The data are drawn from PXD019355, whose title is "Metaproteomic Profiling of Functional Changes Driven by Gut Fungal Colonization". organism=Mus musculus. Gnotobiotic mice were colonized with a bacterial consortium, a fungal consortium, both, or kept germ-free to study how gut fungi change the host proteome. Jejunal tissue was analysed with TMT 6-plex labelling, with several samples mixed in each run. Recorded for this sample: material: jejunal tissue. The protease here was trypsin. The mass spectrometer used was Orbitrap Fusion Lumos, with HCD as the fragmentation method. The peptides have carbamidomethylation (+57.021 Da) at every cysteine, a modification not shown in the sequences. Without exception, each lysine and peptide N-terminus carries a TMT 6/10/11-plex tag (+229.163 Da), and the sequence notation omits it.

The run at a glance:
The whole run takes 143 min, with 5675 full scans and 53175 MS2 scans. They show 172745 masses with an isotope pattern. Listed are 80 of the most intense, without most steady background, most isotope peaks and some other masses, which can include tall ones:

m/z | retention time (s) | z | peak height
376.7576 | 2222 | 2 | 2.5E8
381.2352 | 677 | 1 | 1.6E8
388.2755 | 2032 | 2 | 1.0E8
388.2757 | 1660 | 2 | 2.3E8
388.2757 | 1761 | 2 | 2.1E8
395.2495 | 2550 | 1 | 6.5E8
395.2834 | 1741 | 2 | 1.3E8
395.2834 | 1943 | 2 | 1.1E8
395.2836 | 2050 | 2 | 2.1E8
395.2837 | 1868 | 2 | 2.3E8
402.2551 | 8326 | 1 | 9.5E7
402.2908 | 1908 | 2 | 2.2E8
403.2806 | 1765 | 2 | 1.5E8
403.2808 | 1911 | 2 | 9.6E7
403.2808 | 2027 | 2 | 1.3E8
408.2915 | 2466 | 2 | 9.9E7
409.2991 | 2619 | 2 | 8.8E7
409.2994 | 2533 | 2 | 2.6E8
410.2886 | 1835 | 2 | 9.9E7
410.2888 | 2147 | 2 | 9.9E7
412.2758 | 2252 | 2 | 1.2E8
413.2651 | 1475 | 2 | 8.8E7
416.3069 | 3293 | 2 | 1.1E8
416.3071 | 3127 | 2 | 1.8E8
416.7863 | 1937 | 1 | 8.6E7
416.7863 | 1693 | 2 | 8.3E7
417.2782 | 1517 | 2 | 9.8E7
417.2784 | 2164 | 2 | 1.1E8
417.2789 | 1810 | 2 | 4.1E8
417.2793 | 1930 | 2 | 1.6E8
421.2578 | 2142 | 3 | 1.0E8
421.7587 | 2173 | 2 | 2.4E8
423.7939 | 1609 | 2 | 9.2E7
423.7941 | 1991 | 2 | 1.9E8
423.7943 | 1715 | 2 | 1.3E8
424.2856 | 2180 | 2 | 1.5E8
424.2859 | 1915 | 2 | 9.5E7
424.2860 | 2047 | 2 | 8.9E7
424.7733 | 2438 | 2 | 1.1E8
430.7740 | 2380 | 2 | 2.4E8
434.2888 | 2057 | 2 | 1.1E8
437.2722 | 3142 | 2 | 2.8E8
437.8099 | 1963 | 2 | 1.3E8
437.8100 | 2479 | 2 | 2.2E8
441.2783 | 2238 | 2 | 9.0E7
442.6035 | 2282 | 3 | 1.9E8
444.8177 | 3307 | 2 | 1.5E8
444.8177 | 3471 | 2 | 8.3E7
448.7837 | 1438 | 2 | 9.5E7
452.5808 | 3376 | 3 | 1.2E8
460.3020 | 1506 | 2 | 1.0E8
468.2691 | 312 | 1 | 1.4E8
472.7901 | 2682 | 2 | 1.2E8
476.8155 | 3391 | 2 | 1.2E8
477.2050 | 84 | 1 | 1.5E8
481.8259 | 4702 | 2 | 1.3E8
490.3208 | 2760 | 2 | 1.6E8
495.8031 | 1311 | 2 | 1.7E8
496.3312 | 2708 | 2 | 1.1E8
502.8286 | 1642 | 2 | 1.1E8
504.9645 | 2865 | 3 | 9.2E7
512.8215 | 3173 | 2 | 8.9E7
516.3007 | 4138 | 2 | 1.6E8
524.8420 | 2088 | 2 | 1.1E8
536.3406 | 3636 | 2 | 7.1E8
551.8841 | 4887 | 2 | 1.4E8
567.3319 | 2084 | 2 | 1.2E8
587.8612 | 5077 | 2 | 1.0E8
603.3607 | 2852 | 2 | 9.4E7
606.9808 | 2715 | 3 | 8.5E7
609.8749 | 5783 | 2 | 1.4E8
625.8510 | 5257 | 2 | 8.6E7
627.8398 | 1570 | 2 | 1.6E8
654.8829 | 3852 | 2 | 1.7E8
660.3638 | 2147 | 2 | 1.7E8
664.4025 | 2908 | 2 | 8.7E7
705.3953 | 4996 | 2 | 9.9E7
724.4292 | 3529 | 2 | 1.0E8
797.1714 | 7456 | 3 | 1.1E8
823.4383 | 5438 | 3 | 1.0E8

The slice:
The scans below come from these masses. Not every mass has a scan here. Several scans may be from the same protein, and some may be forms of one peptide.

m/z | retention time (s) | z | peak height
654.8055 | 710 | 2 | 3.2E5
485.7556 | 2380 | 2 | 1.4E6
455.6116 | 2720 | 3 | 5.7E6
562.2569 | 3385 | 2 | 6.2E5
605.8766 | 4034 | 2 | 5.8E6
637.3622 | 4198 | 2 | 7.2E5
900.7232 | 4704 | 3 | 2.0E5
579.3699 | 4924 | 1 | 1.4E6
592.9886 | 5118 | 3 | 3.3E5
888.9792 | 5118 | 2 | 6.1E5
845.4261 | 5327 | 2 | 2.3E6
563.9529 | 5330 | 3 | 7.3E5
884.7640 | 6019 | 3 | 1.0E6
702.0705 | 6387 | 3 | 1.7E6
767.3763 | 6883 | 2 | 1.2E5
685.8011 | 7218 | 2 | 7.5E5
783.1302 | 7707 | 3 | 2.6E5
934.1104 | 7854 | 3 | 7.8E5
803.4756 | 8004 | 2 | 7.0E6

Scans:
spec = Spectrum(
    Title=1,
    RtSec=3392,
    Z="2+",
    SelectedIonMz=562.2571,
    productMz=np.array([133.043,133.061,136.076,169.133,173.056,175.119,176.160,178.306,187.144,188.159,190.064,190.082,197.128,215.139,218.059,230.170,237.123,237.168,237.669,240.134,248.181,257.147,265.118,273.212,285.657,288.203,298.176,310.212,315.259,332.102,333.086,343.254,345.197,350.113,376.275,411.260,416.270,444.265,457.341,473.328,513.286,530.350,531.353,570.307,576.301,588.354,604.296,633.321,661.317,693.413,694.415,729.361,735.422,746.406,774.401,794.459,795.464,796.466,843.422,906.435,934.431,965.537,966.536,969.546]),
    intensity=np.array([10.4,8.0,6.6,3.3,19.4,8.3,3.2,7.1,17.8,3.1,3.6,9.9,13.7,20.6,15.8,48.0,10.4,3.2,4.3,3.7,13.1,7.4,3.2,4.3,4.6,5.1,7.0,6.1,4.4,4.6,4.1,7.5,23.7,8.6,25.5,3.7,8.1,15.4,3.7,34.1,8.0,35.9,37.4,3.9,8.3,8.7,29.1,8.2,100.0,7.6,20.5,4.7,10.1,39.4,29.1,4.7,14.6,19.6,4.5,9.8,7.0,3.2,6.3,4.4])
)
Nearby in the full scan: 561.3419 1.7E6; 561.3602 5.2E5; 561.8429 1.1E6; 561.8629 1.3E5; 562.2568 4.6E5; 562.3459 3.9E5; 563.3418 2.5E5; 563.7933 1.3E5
Fragment matches: 133.061 y1+ +N, 190.082 y2+ +G, 350.113 y3+ +C, 345.197 b1+ +D, 444.265 b2+ +V, 604.296 b3+ +C, 661.317 b4+ +G, 774.401 b5+ +L, 934.431 b6+ +C, 173.056 y2-NH3+, 332.102 y3-H2O+, 333.086 y3-NH3+, 416.270 a2+, 576.301 a3+, 633.321 a4+, 746.406 a5+, 906.435 a6+, 133.043 imm C(cam), 230.170 whole tag
Interpretation: DVCGLCGN
Match probability: 0.99
Source protein: Mucin-2 (Fcgbp, E9Q9C6)

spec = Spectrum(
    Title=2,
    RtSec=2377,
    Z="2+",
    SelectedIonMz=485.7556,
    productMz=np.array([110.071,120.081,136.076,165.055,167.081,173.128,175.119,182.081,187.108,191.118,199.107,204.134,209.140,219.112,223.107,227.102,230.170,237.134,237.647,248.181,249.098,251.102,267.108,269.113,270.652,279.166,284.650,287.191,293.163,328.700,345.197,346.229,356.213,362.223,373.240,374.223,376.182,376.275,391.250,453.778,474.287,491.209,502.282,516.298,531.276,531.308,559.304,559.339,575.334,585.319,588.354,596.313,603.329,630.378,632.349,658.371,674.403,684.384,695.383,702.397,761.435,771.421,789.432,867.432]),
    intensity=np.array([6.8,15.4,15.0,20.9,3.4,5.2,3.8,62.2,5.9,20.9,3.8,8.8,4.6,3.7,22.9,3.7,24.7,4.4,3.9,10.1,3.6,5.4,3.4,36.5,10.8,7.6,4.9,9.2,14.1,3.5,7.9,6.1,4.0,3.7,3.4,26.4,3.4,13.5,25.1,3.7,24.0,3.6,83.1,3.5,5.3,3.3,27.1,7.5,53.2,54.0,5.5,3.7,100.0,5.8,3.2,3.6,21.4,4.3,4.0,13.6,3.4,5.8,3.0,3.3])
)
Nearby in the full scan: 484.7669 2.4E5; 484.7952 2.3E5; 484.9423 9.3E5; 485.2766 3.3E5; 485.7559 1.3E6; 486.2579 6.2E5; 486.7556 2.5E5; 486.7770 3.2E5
Fragment matches: 182.081 y1+ +Y, 269.113 y2+ +S, 287.191 b1+ +G, 374.223 b2+ +S, 502.282 b3+ +Q, 603.329 b4+ +T, 702.397 b5+ +V, 789.432 b6+ +S, 251.102 y2-H2O+, 356.213 b2-H2O+, 585.319 b4-H2O+, 684.384 b5-H2O+, 771.421 b6-H2O+, 346.229 a2+, 474.287 a3+, 575.334 a4+, 674.403 a5+, 761.435 a6+, 187.108 int. VS, 136.076 imm Y, 230.170 whole tag
Interpretation: GSQTVSY
Match probability: 0.99
Source protein: Mucin-2 (Fcgbp, E9Q9C6)

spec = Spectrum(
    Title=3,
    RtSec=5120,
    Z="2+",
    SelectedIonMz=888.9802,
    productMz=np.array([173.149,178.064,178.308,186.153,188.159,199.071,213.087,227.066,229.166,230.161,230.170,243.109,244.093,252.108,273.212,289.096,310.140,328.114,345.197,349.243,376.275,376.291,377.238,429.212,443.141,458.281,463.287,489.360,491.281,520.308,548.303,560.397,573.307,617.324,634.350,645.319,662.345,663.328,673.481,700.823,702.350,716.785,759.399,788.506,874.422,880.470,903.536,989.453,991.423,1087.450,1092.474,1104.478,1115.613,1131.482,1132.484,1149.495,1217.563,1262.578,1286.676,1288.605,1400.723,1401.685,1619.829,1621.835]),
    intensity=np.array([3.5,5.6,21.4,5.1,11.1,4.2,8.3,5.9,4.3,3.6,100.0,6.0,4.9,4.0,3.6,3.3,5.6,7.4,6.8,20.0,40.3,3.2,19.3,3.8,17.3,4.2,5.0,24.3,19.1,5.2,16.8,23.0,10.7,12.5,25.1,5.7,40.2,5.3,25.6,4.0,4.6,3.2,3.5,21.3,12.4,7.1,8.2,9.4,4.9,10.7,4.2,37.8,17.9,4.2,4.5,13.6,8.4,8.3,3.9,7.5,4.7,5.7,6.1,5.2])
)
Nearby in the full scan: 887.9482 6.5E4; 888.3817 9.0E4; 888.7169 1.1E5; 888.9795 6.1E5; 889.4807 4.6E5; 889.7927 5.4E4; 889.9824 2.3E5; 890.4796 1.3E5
Fragment matches: 376.275 y1+ +K, 489.360 y2+ +L, 560.397 y3+ +A, 673.481 y4+ +L, 788.506 y5+ +D, 903.536 y6+ +D, 1115.613 y8+ +PD, 1286.676 y10+ +GN, 1400.723 y11+ +N, 377.238 b1+ +F, 491.281 b2+ +N, 548.303 b3+ +G, 662.345 b4+ +N, 759.399 b5+ +P, 874.422 b6+ +D, 989.453 b7+ +D, 1104.478 b8+ +D, 1217.563 b9+ +L, 1288.605 b10+ +A, 1401.685 b11+ +L, 645.319 b4-NH3+, 1087.450 b8-NH3+, 349.243 a1+, 463.287 a2+, 520.308 a3+, 634.350 a4+, 880.470 precursor-NH3++, 213.087 int. PD, 328.114 int. PDD, 443.141 int. PDDD, 230.170 whole tag
Interpretation: FNGNPDDDLALK
Match probability: 0.99
Source protein: Mucin-2 (Fcgbp, E9Q9C6)

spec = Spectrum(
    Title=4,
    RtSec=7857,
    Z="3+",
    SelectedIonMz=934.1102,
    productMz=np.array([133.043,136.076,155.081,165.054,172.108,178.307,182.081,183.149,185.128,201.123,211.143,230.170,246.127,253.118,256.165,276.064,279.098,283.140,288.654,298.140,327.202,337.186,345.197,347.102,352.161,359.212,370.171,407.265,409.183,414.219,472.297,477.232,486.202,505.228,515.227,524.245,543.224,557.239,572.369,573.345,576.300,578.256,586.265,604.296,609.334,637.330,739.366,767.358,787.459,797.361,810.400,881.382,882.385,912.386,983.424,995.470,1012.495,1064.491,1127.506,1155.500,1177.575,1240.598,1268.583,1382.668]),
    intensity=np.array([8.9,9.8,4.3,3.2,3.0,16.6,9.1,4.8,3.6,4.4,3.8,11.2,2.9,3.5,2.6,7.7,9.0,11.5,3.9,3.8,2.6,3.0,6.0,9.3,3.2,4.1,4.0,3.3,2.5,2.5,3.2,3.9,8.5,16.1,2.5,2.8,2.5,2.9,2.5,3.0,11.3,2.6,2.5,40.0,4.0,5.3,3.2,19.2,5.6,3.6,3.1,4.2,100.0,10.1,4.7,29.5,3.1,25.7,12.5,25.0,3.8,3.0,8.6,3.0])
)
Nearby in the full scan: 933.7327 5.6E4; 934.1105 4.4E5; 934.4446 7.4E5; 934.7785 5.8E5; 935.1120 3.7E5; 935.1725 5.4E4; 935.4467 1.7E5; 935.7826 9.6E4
Fragment matches: 182.081 y1+ +Y, 253.118 y2+ +A, 345.197 b1+ +D, 505.228 b2+ +C, 604.296 b3+ +V, 767.358 b4+ +Y, 882.385 b5+ +D, 995.470 b6+ +L, 1155.500 b7+ +C, 1268.583 b8+ +L, 477.232 a2+, 576.300 a3+, 739.366 a4+, 1127.506 a7+, 155.081 int. PG, 183.149 int. LP-CO, 185.128 int. AL, 211.143 int. LP, 256.165 int. ALA, 276.064 int. CD, 279.098 int. YD, 283.140 int. PGQ, 327.202 int. ALAA, 347.102 int. CDA, 370.171 int. PGQS, 486.202 int. PLCD, 524.245 int. PGQSGP, 557.239 int. PLCDA, 133.043 imm C(cam), 136.076 imm Y, 230.170 whole tag
Interpretation: DCVYDLCLLPGQSGPLCDALAAY
Match probability: 0.90
Source protein: Mucin-2 (Fcgbp, E9Q9C6)

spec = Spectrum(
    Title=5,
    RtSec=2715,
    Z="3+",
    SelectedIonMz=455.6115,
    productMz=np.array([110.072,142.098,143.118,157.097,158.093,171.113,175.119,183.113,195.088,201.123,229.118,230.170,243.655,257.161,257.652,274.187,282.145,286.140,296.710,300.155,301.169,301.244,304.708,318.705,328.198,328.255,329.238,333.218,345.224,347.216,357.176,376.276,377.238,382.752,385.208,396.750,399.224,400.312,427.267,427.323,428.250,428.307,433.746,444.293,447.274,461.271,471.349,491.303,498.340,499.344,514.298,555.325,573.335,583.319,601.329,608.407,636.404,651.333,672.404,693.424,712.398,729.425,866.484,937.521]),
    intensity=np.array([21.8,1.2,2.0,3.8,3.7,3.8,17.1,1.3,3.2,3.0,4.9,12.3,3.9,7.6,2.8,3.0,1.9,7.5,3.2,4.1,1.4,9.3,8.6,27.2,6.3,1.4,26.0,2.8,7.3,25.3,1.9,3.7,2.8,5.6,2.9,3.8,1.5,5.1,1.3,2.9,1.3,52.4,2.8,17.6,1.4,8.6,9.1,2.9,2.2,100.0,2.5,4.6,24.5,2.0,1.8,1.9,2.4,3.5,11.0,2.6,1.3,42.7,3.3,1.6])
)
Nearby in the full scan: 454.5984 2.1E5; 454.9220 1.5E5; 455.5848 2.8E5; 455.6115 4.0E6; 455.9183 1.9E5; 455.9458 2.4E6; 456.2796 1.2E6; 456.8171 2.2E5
Fragment matches: 175.119 y1+ +R, 274.187 y2+ +V, 345.224 y3+ +A, 444.293 y4+ +V, 573.335 y5+ +E, 672.404 y6+ +V, 729.425 y7+ +G, 866.484 y8+ +H, 433.746 y8++, 937.521 y9+ +A, 329.238 b1+ +V, 428.307 b2+ +V, 499.344 b3+ +A, 636.404 b4+ +H, 318.705 b4++, 693.424 b5+ +G, 347.216 b5++, 396.750 b6++ +V, 461.271 b7++ +E, 158.093 y1-NH3+, 257.161 y2-NH3+, 328.198 y3-NH3+, 427.267 y4-NH3+, 555.325 y5-H2O+, 712.398 y7-NH3+, 301.244 a1+, 400.312 a2+, 471.349 a3+, 608.407 a4+, 143.118 int. VA-CO, 157.097 int. GV, 171.113 int. VA, 195.088 int. HG, 201.123 int. VE-CO, 229.118 int. VE, 282.145 int. EVA-H2O, 286.140 int. GVE, 300.155 int. EVA, 385.208 int. GVEV, 399.224 int. VEVA, 110.072 imm H, 230.170 whole tag
Interpretation: VVAHGVEVAVR
Match probability: 0.99
Source protein: Mucin-2 (Fcgbp, E9Q9C6)

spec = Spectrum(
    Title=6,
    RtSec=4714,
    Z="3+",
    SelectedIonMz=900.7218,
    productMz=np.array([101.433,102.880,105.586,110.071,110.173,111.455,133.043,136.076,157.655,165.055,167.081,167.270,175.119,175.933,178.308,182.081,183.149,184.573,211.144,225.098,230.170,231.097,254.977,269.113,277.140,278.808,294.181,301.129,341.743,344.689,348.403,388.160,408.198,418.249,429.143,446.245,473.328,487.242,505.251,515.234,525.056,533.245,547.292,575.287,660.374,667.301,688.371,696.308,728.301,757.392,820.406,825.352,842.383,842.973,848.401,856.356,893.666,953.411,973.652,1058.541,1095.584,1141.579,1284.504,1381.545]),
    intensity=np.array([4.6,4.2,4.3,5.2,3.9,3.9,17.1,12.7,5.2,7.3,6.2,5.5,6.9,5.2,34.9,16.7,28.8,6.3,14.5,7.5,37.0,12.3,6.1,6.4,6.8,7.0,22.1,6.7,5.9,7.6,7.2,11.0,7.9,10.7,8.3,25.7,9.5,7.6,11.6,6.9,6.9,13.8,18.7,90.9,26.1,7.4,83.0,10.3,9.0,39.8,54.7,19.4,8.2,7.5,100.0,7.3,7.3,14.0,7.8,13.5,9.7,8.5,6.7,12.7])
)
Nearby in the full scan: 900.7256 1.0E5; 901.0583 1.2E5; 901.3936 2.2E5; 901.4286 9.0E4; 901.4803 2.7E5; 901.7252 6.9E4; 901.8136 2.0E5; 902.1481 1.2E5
Fragment matches: 182.081 y1+ +Y, 269.113 y2+ +S, 429.143 y3+ +C, 1284.504 y10+, 1381.545 y11+ +P, 446.245 b2+ +SE, 575.287 b3+ +E, 688.371 b4+ +L, 848.401 b5+ +C, 1058.541 b7+ +PL, 1141.579 b8-H2O+, 418.249 a2+, 547.292 a3+, 660.374 a4+, 820.406 a5+, 183.149 int. PL-CO, 211.144 int. PL, 225.098 int. SH, 301.129 int. HY, 388.160 int. SHY, 533.245 int. PPNSH, 696.308 int. PPNSHY, 728.301 int. PNSHYE, 110.071 imm H, 133.043 imm C(cam), 136.076 imm Y, 230.170 whole tag
Interpretation: SEELCPLTCPPNSHYEQCSY
Match probability: 0.99
Source protein: Mucin-2 (Fcgbp, E9Q9C6)

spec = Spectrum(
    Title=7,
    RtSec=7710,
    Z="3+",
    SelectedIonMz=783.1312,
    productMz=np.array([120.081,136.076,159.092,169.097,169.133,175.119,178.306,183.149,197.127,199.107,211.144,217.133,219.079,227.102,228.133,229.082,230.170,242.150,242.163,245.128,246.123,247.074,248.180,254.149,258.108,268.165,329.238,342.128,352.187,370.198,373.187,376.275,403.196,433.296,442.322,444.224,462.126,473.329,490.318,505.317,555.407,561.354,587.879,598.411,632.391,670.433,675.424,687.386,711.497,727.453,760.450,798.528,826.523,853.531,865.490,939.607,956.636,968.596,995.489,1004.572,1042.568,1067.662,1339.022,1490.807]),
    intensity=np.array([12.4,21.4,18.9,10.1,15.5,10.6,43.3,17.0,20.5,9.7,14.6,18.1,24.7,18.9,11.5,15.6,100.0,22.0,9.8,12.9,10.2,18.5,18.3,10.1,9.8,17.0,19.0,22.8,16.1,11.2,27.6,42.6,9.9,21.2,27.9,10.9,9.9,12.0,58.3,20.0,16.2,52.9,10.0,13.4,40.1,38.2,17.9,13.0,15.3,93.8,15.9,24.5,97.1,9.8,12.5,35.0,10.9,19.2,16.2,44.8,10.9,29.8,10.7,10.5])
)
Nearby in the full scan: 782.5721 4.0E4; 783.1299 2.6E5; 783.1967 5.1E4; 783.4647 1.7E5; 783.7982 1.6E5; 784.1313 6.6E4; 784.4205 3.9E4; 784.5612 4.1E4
Fragment matches: 376.275 y1+ +K, 433.296 y2+ +G, 490.318 y3+ +G, 561.354 y4+ +A, 632.391 y5+ +A, 760.450 y6+ +Q, 1004.572 y8+ +PF, 329.238 b1+ +V, 442.322 b2+ +L, 555.407 b3+ +I, 670.433 b4+ +D, 727.453 b5+ +G, 826.523 b6+ +V, 939.607 b7+ +L, 1067.662 b8+ +Q, 798.528 a6+, 183.149 int. LP-CO, 211.144 int. LP, 217.133 int. PF-CO, 242.150 int. LQ, 245.128 int. PF, 373.187 int. PFQ, 444.224 int. PFQA, 120.081 imm F, 136.076 imm Y, 230.170 whole tag
Interpretation: VLIDGVLQYLPFQAAGGK
Match probability: 0.99
Source protein: Mucin-2 (Fcgbp, E9Q9C6)

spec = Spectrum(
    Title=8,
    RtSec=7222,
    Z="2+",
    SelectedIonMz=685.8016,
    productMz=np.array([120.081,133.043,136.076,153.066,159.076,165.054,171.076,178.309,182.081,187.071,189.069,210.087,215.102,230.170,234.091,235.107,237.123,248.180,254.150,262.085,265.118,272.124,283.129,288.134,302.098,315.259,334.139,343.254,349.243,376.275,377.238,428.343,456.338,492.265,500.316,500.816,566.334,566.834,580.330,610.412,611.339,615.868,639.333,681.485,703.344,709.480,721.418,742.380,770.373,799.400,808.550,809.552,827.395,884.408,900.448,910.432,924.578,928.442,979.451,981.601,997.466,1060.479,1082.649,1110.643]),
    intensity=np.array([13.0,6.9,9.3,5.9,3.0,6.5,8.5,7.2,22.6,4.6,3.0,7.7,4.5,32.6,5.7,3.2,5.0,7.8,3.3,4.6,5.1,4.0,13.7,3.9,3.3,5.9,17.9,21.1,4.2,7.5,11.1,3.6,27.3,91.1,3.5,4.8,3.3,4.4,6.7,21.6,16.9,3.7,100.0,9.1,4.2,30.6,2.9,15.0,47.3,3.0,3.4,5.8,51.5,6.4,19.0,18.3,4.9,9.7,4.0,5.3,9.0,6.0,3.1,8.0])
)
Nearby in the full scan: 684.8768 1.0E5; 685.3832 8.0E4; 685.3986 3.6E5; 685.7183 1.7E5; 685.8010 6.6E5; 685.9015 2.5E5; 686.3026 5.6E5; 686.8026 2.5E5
Fragment matches: 182.081 y1+ +Y, 283.129 y2+ +T, 377.238 b1+ +F, 492.265 b2+ +D, 639.333 b3+ +F, 770.373 b4+ +M, 827.395 b5+ +G, 928.442 b6+ +T, 265.118 y2-H2O+, 910.432 b6-H2O+, 349.243 a1+, 611.339 a3+, 742.380 a4+, 799.400 a5+, 900.448 a6+, 159.076 int. GT, 189.069 int. MG, 234.091 int. TC-CO, 262.085 int. TC, 120.081 imm F, 133.043 imm C(cam), 136.076 imm Y, 230.170 whole tag
Interpretation: FDFMGTCTY
Match probability: 0.99
Source protein: Mucin-2 (Fcgbp, E9Q9C6)

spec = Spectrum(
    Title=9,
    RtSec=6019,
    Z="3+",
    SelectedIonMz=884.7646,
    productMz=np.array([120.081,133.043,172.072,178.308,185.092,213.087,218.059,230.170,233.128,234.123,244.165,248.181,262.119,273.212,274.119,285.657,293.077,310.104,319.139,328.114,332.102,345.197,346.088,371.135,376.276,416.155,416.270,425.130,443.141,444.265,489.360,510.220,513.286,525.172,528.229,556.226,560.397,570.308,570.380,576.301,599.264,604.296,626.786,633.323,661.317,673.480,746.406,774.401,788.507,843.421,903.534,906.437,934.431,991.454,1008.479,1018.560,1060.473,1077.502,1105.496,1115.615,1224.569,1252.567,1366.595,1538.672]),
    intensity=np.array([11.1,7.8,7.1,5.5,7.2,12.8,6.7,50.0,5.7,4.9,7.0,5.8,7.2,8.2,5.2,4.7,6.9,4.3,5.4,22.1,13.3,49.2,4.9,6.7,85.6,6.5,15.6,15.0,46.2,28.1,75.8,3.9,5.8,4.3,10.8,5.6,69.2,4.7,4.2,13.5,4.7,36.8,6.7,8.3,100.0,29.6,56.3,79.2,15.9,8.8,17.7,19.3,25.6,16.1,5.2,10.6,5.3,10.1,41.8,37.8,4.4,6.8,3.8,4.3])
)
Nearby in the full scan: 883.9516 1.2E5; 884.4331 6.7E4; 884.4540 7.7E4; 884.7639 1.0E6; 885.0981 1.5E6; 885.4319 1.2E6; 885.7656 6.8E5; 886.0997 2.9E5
Against scan 3, this peptide measures about 875.33 Da heavier. The peaks in common include that scan's y1+, y2+, y3+, y4+, y5+, y6+ and y8+. Moved by the same mass: that scan's b1+ to 1252.567 (b9+ here), b2+ to 1366.595 (b10+ here).
Fragment matches: 376.276 y1+ +K, 489.360 y2+ +L, 560.397 y3+ +A, 673.480 y4+ +L, 788.507 y5+ +D, 903.534 y6+ +D, 1018.560 y7+ +D, 1115.615 y8+ +P, 345.197 b1+ +D, 444.265 b2+ +V, 604.296 b3+ +C, 661.317 b4+ +G, 774.401 b5+ +L, 934.431 b6+ +C, 991.454 b7+ +G, 1105.496 b8+ +N, 1252.567 b9+ +F, 1366.595 b10+ +N, 416.270 a2+, 576.301 a3+, 633.323 a4+, 746.406 a5+, 906.437 a6+, 1077.502 a8+, 1224.569 a9+, 172.072 int. GN, 185.092 int. PD-CO, 213.087 int. PD, 218.059 int. CG, 234.123 int. NF-CO, 262.119 int. NF, 319.139 int. GNF, 328.114 int. PDD, 332.102 int. CGN, 346.088 int. DDD, 443.141 int. PDDD, 556.226 int. PDDDL, 120.081 imm F, 133.043 imm C(cam), 230.170 whole tag
Interpretation: DVCGLCGNFNGNPDDDLALK
Match probability: 0.99
Source protein: Mucin-2 (Fcgbp, E9Q9C6)

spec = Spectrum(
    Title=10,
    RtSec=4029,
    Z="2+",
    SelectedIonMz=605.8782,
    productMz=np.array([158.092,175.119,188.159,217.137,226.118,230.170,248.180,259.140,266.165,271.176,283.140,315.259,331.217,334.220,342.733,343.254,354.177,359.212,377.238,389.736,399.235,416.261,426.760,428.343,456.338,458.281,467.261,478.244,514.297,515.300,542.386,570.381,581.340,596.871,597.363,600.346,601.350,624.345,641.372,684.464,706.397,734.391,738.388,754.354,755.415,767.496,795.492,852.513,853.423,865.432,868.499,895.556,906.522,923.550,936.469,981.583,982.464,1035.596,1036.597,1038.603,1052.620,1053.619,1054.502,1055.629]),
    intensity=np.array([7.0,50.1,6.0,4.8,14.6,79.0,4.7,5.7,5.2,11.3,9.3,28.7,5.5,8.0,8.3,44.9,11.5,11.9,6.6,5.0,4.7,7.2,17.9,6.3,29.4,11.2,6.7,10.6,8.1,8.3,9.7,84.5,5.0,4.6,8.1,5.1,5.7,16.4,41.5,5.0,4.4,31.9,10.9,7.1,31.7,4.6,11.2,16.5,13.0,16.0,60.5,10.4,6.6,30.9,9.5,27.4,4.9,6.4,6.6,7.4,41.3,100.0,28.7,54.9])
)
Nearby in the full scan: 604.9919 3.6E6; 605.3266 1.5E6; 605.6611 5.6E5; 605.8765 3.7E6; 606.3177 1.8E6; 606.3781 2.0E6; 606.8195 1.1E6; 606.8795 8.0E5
Fragment matches: 175.119 y1+ +R, 416.261 y4+ +GAI, 641.372 y6+ +PQ, 755.415 y7+ +N, 868.499 y8+ +L, 343.254 b1+ +L, 456.338 b2+ +L, 570.381 b3+ +N, 795.492 b5+ +PQ, 852.513 b6+ +G, 923.550 b7+ +A, 158.092 y1-NH3+, 271.176 y2-NH3+, 399.235 y4-NH3+, 624.345 y6-NH3+, 738.388 y7-NH3+, 906.522 b7-NH3+, 315.259 a1+, 428.343 a2+, 542.386 a3+, 767.496 a5+, 895.556 a7+, 596.871 precursor-H2O++, 597.363 precursor-NH3++, 226.118 int. PQ, 283.140 int. PQG, 354.177 int. PQGA, 467.261 int. PQGAI, 230.170 whole tag
Interpretation: LLNPQGAIR
Match probability: 0.99
Source protein: Mucin-2 (Fcgbp, E9Q9C6)

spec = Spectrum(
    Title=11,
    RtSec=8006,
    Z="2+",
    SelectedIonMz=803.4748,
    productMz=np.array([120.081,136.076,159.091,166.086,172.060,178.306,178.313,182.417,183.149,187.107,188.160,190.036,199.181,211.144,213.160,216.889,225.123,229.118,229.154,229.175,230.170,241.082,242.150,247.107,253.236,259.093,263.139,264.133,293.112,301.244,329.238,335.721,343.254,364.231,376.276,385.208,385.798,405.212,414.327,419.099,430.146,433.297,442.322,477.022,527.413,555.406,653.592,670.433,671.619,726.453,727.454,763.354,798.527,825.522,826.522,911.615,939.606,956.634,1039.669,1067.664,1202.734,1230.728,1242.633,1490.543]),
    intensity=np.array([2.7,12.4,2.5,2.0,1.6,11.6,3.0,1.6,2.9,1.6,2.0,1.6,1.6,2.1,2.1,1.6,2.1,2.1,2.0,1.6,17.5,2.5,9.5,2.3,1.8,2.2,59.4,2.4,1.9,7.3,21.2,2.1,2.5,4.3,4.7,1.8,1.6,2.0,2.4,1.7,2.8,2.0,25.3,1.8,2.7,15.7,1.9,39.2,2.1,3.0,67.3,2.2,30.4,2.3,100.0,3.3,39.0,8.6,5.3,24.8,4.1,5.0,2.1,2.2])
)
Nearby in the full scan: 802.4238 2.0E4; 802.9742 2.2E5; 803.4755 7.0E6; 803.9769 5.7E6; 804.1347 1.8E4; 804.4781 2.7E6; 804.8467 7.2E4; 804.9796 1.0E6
Relative to scan 7, the neutral mass is about 741.44 Da lighter. The peaks in common include scan 7's b1+, b2+, b3+, b4+, b5+, b6+, b7+ and b8+. Shifted by that mass: scan 7's y8+ to 263.139 (y2+ here).
Fragment matches: 166.086 y1+ +F, 263.139 y2+ +P, 329.238 b1+ +V, 442.322 b2+ +L, 555.406 b3+ +I, 670.433 b4+ +D, 727.454 b5+ +G, 826.522 b6+ +V, 939.606 b7+ +L, 1067.664 b8+ +Q, 1230.728 b9+ +Y, 301.244 a1+, 414.327 a2+, 527.413 a3+, 798.527 a6+, 911.615 a7+, 1039.669 a8+, 1202.734 a9+, 183.149 int. LP-CO, 211.144 int. LP, 213.160 int. VL, 229.118 int. ID, 242.150 int. LQ, 385.208 int. IDGV, 405.212 int. LQY, 120.081 imm F, 136.076 imm Y, 230.170 whole tag
Interpretation: VLIDGVLQYLPF
Match probability: 0.99
Source protein: Mucin-2 (Fcgbp, E9Q9C6)

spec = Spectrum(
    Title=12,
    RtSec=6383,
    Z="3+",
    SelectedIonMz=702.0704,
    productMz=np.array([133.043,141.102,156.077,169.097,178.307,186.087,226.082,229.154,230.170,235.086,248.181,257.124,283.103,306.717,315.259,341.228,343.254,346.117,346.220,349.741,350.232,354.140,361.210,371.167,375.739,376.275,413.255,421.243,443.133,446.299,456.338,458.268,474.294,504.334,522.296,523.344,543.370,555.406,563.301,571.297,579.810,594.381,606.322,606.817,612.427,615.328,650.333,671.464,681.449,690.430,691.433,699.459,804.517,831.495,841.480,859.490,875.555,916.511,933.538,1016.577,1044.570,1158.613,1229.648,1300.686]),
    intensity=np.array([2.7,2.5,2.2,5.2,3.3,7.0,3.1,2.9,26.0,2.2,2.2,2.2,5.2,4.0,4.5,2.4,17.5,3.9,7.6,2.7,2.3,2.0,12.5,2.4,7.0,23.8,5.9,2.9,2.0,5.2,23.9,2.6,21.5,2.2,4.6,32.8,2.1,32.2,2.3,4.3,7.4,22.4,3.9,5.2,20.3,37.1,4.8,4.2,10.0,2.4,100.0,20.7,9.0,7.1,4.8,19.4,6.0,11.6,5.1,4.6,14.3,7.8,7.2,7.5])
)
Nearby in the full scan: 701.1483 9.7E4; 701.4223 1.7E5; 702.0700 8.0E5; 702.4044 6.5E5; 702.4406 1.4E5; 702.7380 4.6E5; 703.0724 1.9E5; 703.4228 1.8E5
Fragment matches: 376.275 y1+ +K, 523.344 y2+ +F, 594.381 y3+ +A, 691.433 y4+ +P, 346.220 y4++, 804.517 y5+ +L, 875.555 y6+ +A, 343.254 b1+ +L, 456.338 b2+ +L, 555.406 b3+ +V, 612.427 b4+ +G, 699.459 b5+ +S, 859.490 b6+ +C, 916.511 b7+ +G, 1044.570 b8+ +Q, 1158.613 b9+ +N, 1229.648 b10+ +A, 1300.686 b11+ +A, 681.449 b5-H2O+, 841.480 b6-H2O+, 315.259 a1+, 671.464 a5+, 831.495 a6+, 1016.577 a8+, 141.102 int. PA-CO, 169.097 int. PA, 186.087 int. GQ, 257.124 int. NAA, 346.117 int. CGQ, 371.167 int. GQNA, 133.043 imm C(cam), 230.170 whole tag
Interpretation: LLVGSCGQNAALPAFK
Match probability: 0.99
Source protein: Mucin-2 (Fcgbp, E9Q9C6)

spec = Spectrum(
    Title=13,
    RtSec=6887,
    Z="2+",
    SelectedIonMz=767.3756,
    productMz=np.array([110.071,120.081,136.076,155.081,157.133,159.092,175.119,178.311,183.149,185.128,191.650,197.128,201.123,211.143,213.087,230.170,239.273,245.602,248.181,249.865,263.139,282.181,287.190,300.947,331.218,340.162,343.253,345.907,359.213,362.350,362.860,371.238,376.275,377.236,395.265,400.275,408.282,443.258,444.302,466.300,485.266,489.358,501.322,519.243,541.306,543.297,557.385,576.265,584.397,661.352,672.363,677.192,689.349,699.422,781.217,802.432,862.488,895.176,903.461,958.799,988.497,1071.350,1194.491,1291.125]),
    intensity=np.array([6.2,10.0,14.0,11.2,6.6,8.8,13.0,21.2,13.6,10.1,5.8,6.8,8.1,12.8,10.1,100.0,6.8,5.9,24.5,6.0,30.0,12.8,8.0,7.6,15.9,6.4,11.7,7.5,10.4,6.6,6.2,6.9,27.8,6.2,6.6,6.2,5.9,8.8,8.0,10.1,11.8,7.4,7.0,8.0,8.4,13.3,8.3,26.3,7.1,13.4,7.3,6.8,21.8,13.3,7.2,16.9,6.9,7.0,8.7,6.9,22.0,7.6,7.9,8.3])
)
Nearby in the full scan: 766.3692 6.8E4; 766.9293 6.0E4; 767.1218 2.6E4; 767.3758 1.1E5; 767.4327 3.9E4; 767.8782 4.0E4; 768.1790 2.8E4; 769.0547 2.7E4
Fragment matches: 263.139 y2+ +PF, 359.213 b1+ +E, 519.243 b2+ +C, 576.265 b3+ +G, 689.349 b4+ +I, 802.432 b5+ +L, 988.497 b7+ +AD, 331.218 a1+, 661.352 a4+, 120.081 imm F, 230.170 whole tag
Interpretation: ECGILADPEGPF
Match probability: 0.99
Source protein: Mucin-2 (Fcgbp, E9Q9C6)

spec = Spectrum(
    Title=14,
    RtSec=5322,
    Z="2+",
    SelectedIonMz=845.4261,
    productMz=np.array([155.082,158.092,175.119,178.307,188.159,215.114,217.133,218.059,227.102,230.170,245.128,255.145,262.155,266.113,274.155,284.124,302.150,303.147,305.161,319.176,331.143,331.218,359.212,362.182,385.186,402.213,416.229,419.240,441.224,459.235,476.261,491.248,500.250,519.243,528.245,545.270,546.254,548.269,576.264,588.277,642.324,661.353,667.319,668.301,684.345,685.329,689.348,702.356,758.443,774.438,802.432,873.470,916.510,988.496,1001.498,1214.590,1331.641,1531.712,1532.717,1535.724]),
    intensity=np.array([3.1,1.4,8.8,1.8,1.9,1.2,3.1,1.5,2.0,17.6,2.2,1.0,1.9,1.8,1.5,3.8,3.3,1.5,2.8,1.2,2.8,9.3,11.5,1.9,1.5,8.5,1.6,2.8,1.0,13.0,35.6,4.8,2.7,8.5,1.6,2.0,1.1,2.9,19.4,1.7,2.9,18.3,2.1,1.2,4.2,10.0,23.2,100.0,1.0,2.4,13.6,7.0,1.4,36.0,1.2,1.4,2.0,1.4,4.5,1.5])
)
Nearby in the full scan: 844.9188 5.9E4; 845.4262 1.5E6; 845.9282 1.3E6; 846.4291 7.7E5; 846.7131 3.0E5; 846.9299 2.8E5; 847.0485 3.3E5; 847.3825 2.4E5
Against scan 13, the neutral mass is about 156.10 Da heavier. The peaks in common include that scan's b1+, b2+, b3+, b4+, b5+ and b7+. Moved by the same mass: scan 13's y2+ to 419.240 (y3+ here).
Fragment matches: 175.119 y1+ +R, 419.240 y3+ +PF, 476.261 y4+ +G, 702.356 y6+ +PE, 1001.498 y9+ +LAD, 1331.641 y12+ +CGI, 359.212 b1+ +E, 519.243 b2+ +C, 576.264 b3+ +G, 689.348 b4+ +I, 802.432 b5+ +L, 873.470 b6+ +A, 988.496 b7+ +D, 1214.590 b9+ +PE, 158.092 y1-NH3+, 305.161 y2-NH3+, 402.213 y3-NH3+, 459.235 y4-NH3+, 588.277 y5-NH3+, 684.345 y6-H2O+, 685.329 y6-NH3+, 331.218 a1+, 491.248 a2+, 548.269 a3+, 661.353 a4+, 774.438 a5+, 155.082 int. GP, 217.133 int. PF-CO, 218.059 int. CG, 227.102 int. PE, 245.128 int. PF, 284.124 int. ADP, 302.150 int. GPF, 331.143 int. CGI, 528.245 int. PEGPF, 230.170 whole tag
Interpretation: ECGILADPEGPFR
Match probability: 0.99
Source protein: Mucin-2 (Fcgbp, E9Q9C6)

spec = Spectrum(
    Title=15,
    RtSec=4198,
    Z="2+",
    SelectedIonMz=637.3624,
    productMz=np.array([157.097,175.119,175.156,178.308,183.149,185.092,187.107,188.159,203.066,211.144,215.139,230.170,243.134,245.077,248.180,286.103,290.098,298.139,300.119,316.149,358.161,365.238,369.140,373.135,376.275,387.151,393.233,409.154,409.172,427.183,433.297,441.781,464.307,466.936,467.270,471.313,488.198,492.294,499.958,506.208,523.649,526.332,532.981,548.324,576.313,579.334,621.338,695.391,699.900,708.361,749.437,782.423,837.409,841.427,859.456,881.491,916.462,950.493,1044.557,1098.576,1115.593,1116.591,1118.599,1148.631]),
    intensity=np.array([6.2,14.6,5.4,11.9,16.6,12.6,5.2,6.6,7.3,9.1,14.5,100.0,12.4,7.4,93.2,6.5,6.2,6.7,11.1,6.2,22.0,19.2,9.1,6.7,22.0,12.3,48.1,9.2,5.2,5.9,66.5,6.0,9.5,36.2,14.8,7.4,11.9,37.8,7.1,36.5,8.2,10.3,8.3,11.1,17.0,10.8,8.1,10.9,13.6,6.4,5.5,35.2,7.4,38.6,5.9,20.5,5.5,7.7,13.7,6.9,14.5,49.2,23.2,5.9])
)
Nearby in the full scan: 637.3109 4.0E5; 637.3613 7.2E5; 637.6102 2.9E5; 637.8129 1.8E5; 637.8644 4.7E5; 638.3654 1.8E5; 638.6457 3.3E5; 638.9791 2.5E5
Fragment matches: 376.275 y1+ +K, 433.297 y2+ +G, 548.324 y3+ +D, 695.391 y4+ +F, 782.423 y5+ +S, 881.491 y6+ +V, 393.233 b1+ +Y, 579.334 b3+ +VS, 841.427 b5+ +FD, 365.238 a1+, 464.307 a2+, 230.170 whole tag
Interpretation: YVSFDGK
Match probability: 0.99
Source protein: Mucin-2 (Fcgbp, E9Q9C6)

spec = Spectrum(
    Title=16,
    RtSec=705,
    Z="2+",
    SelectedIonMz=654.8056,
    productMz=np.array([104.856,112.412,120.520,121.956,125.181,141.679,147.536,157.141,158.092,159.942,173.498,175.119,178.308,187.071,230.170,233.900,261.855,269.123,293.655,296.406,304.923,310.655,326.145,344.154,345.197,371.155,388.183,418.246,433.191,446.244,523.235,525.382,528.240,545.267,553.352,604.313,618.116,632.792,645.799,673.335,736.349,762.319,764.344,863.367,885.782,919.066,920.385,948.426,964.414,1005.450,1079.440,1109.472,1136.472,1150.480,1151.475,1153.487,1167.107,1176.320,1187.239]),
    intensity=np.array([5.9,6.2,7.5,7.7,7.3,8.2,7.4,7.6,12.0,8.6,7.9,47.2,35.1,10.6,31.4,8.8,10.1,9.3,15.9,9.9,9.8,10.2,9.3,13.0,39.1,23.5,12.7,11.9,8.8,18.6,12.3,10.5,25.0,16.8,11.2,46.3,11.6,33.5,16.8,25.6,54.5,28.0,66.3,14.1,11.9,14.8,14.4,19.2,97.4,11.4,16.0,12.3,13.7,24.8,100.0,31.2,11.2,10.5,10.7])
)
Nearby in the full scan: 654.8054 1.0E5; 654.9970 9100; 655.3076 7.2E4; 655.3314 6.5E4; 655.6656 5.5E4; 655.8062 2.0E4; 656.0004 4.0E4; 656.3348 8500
Fragment matches: 175.119 y1+ +R, 545.267 y5+, 762.319 y7+ +GC, 863.367 y8+ +T, 964.414 y9+ +T, 345.197 b1+ +D, 446.244 b2+ +T, 604.313 b4+ +TG, 764.344 b5+ +C, 948.426 b7+ +PS, 1005.450 b8+ +G, 158.092 y1-NH3+, 344.154 y3-NH3+, 528.240 y5-NH3+, 418.246 a2+, 736.349 a5+, 645.799 precursor-H2O++, 187.071 int. GE, 371.155 int. PSGE, 230.170 whole tag
Interpretation: DTTGCPSGER
Match probability: 0.99
Source protein: Mucin-2 (Fcgbp, E9Q9C6)

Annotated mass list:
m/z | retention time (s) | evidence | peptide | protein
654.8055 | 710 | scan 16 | DTTGCPSGER | Fcgbp
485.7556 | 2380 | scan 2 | GSQTVSY | Fcgbp
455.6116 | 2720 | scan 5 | VVAHGVEVAVR | Fcgbp
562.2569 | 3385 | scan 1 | DVCGLCGN | Fcgbp
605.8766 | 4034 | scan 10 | LLNPQGAIR | Fcgbp
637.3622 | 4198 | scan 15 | YVSFDGK | Fcgbp
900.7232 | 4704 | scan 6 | SEELCPLTCPPNSHYEQCSY | Fcgbp
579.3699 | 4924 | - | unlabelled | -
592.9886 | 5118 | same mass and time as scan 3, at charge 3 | FNGNPDDDLALK | Fcgbp
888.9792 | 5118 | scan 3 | FNGNPDDDLALK | Fcgbp
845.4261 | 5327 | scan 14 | ECGILADPEGPFR | Fcgbp
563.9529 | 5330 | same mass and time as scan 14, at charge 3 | ECGILADPEGPFR | Fcgbp
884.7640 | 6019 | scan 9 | DVCGLCGNFNGNPDDDLALK | Fcgbp
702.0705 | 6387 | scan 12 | LLVGSCGQNAALPAFK | Fcgbp
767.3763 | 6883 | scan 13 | ECGILADPEGPF | Fcgbp
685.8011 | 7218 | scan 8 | FDFMGTCTY | Fcgbp
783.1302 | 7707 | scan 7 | VLIDGVLQYLPFQAAGGK | Fcgbp
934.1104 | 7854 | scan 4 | DCVYDLCLLPGQSGPLCDALAAY | Fcgbp
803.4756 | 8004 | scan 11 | VLIDGVLQYLPF | Fcgbp

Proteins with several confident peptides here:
- Scans 1, 2, 3, 4, 5, 6, 7, 8, 9, 10, 11, 12, 13, 14, 15 and 16: 16 peptides of Mucin-2 (Fcgbp, E9Q9C6). These scans cover residues 421-430, 456-462, 464-488, 497-503, 509-519, 526-543, 582-601, 648-660, 665-696 and 712-731 of its 2583 residues.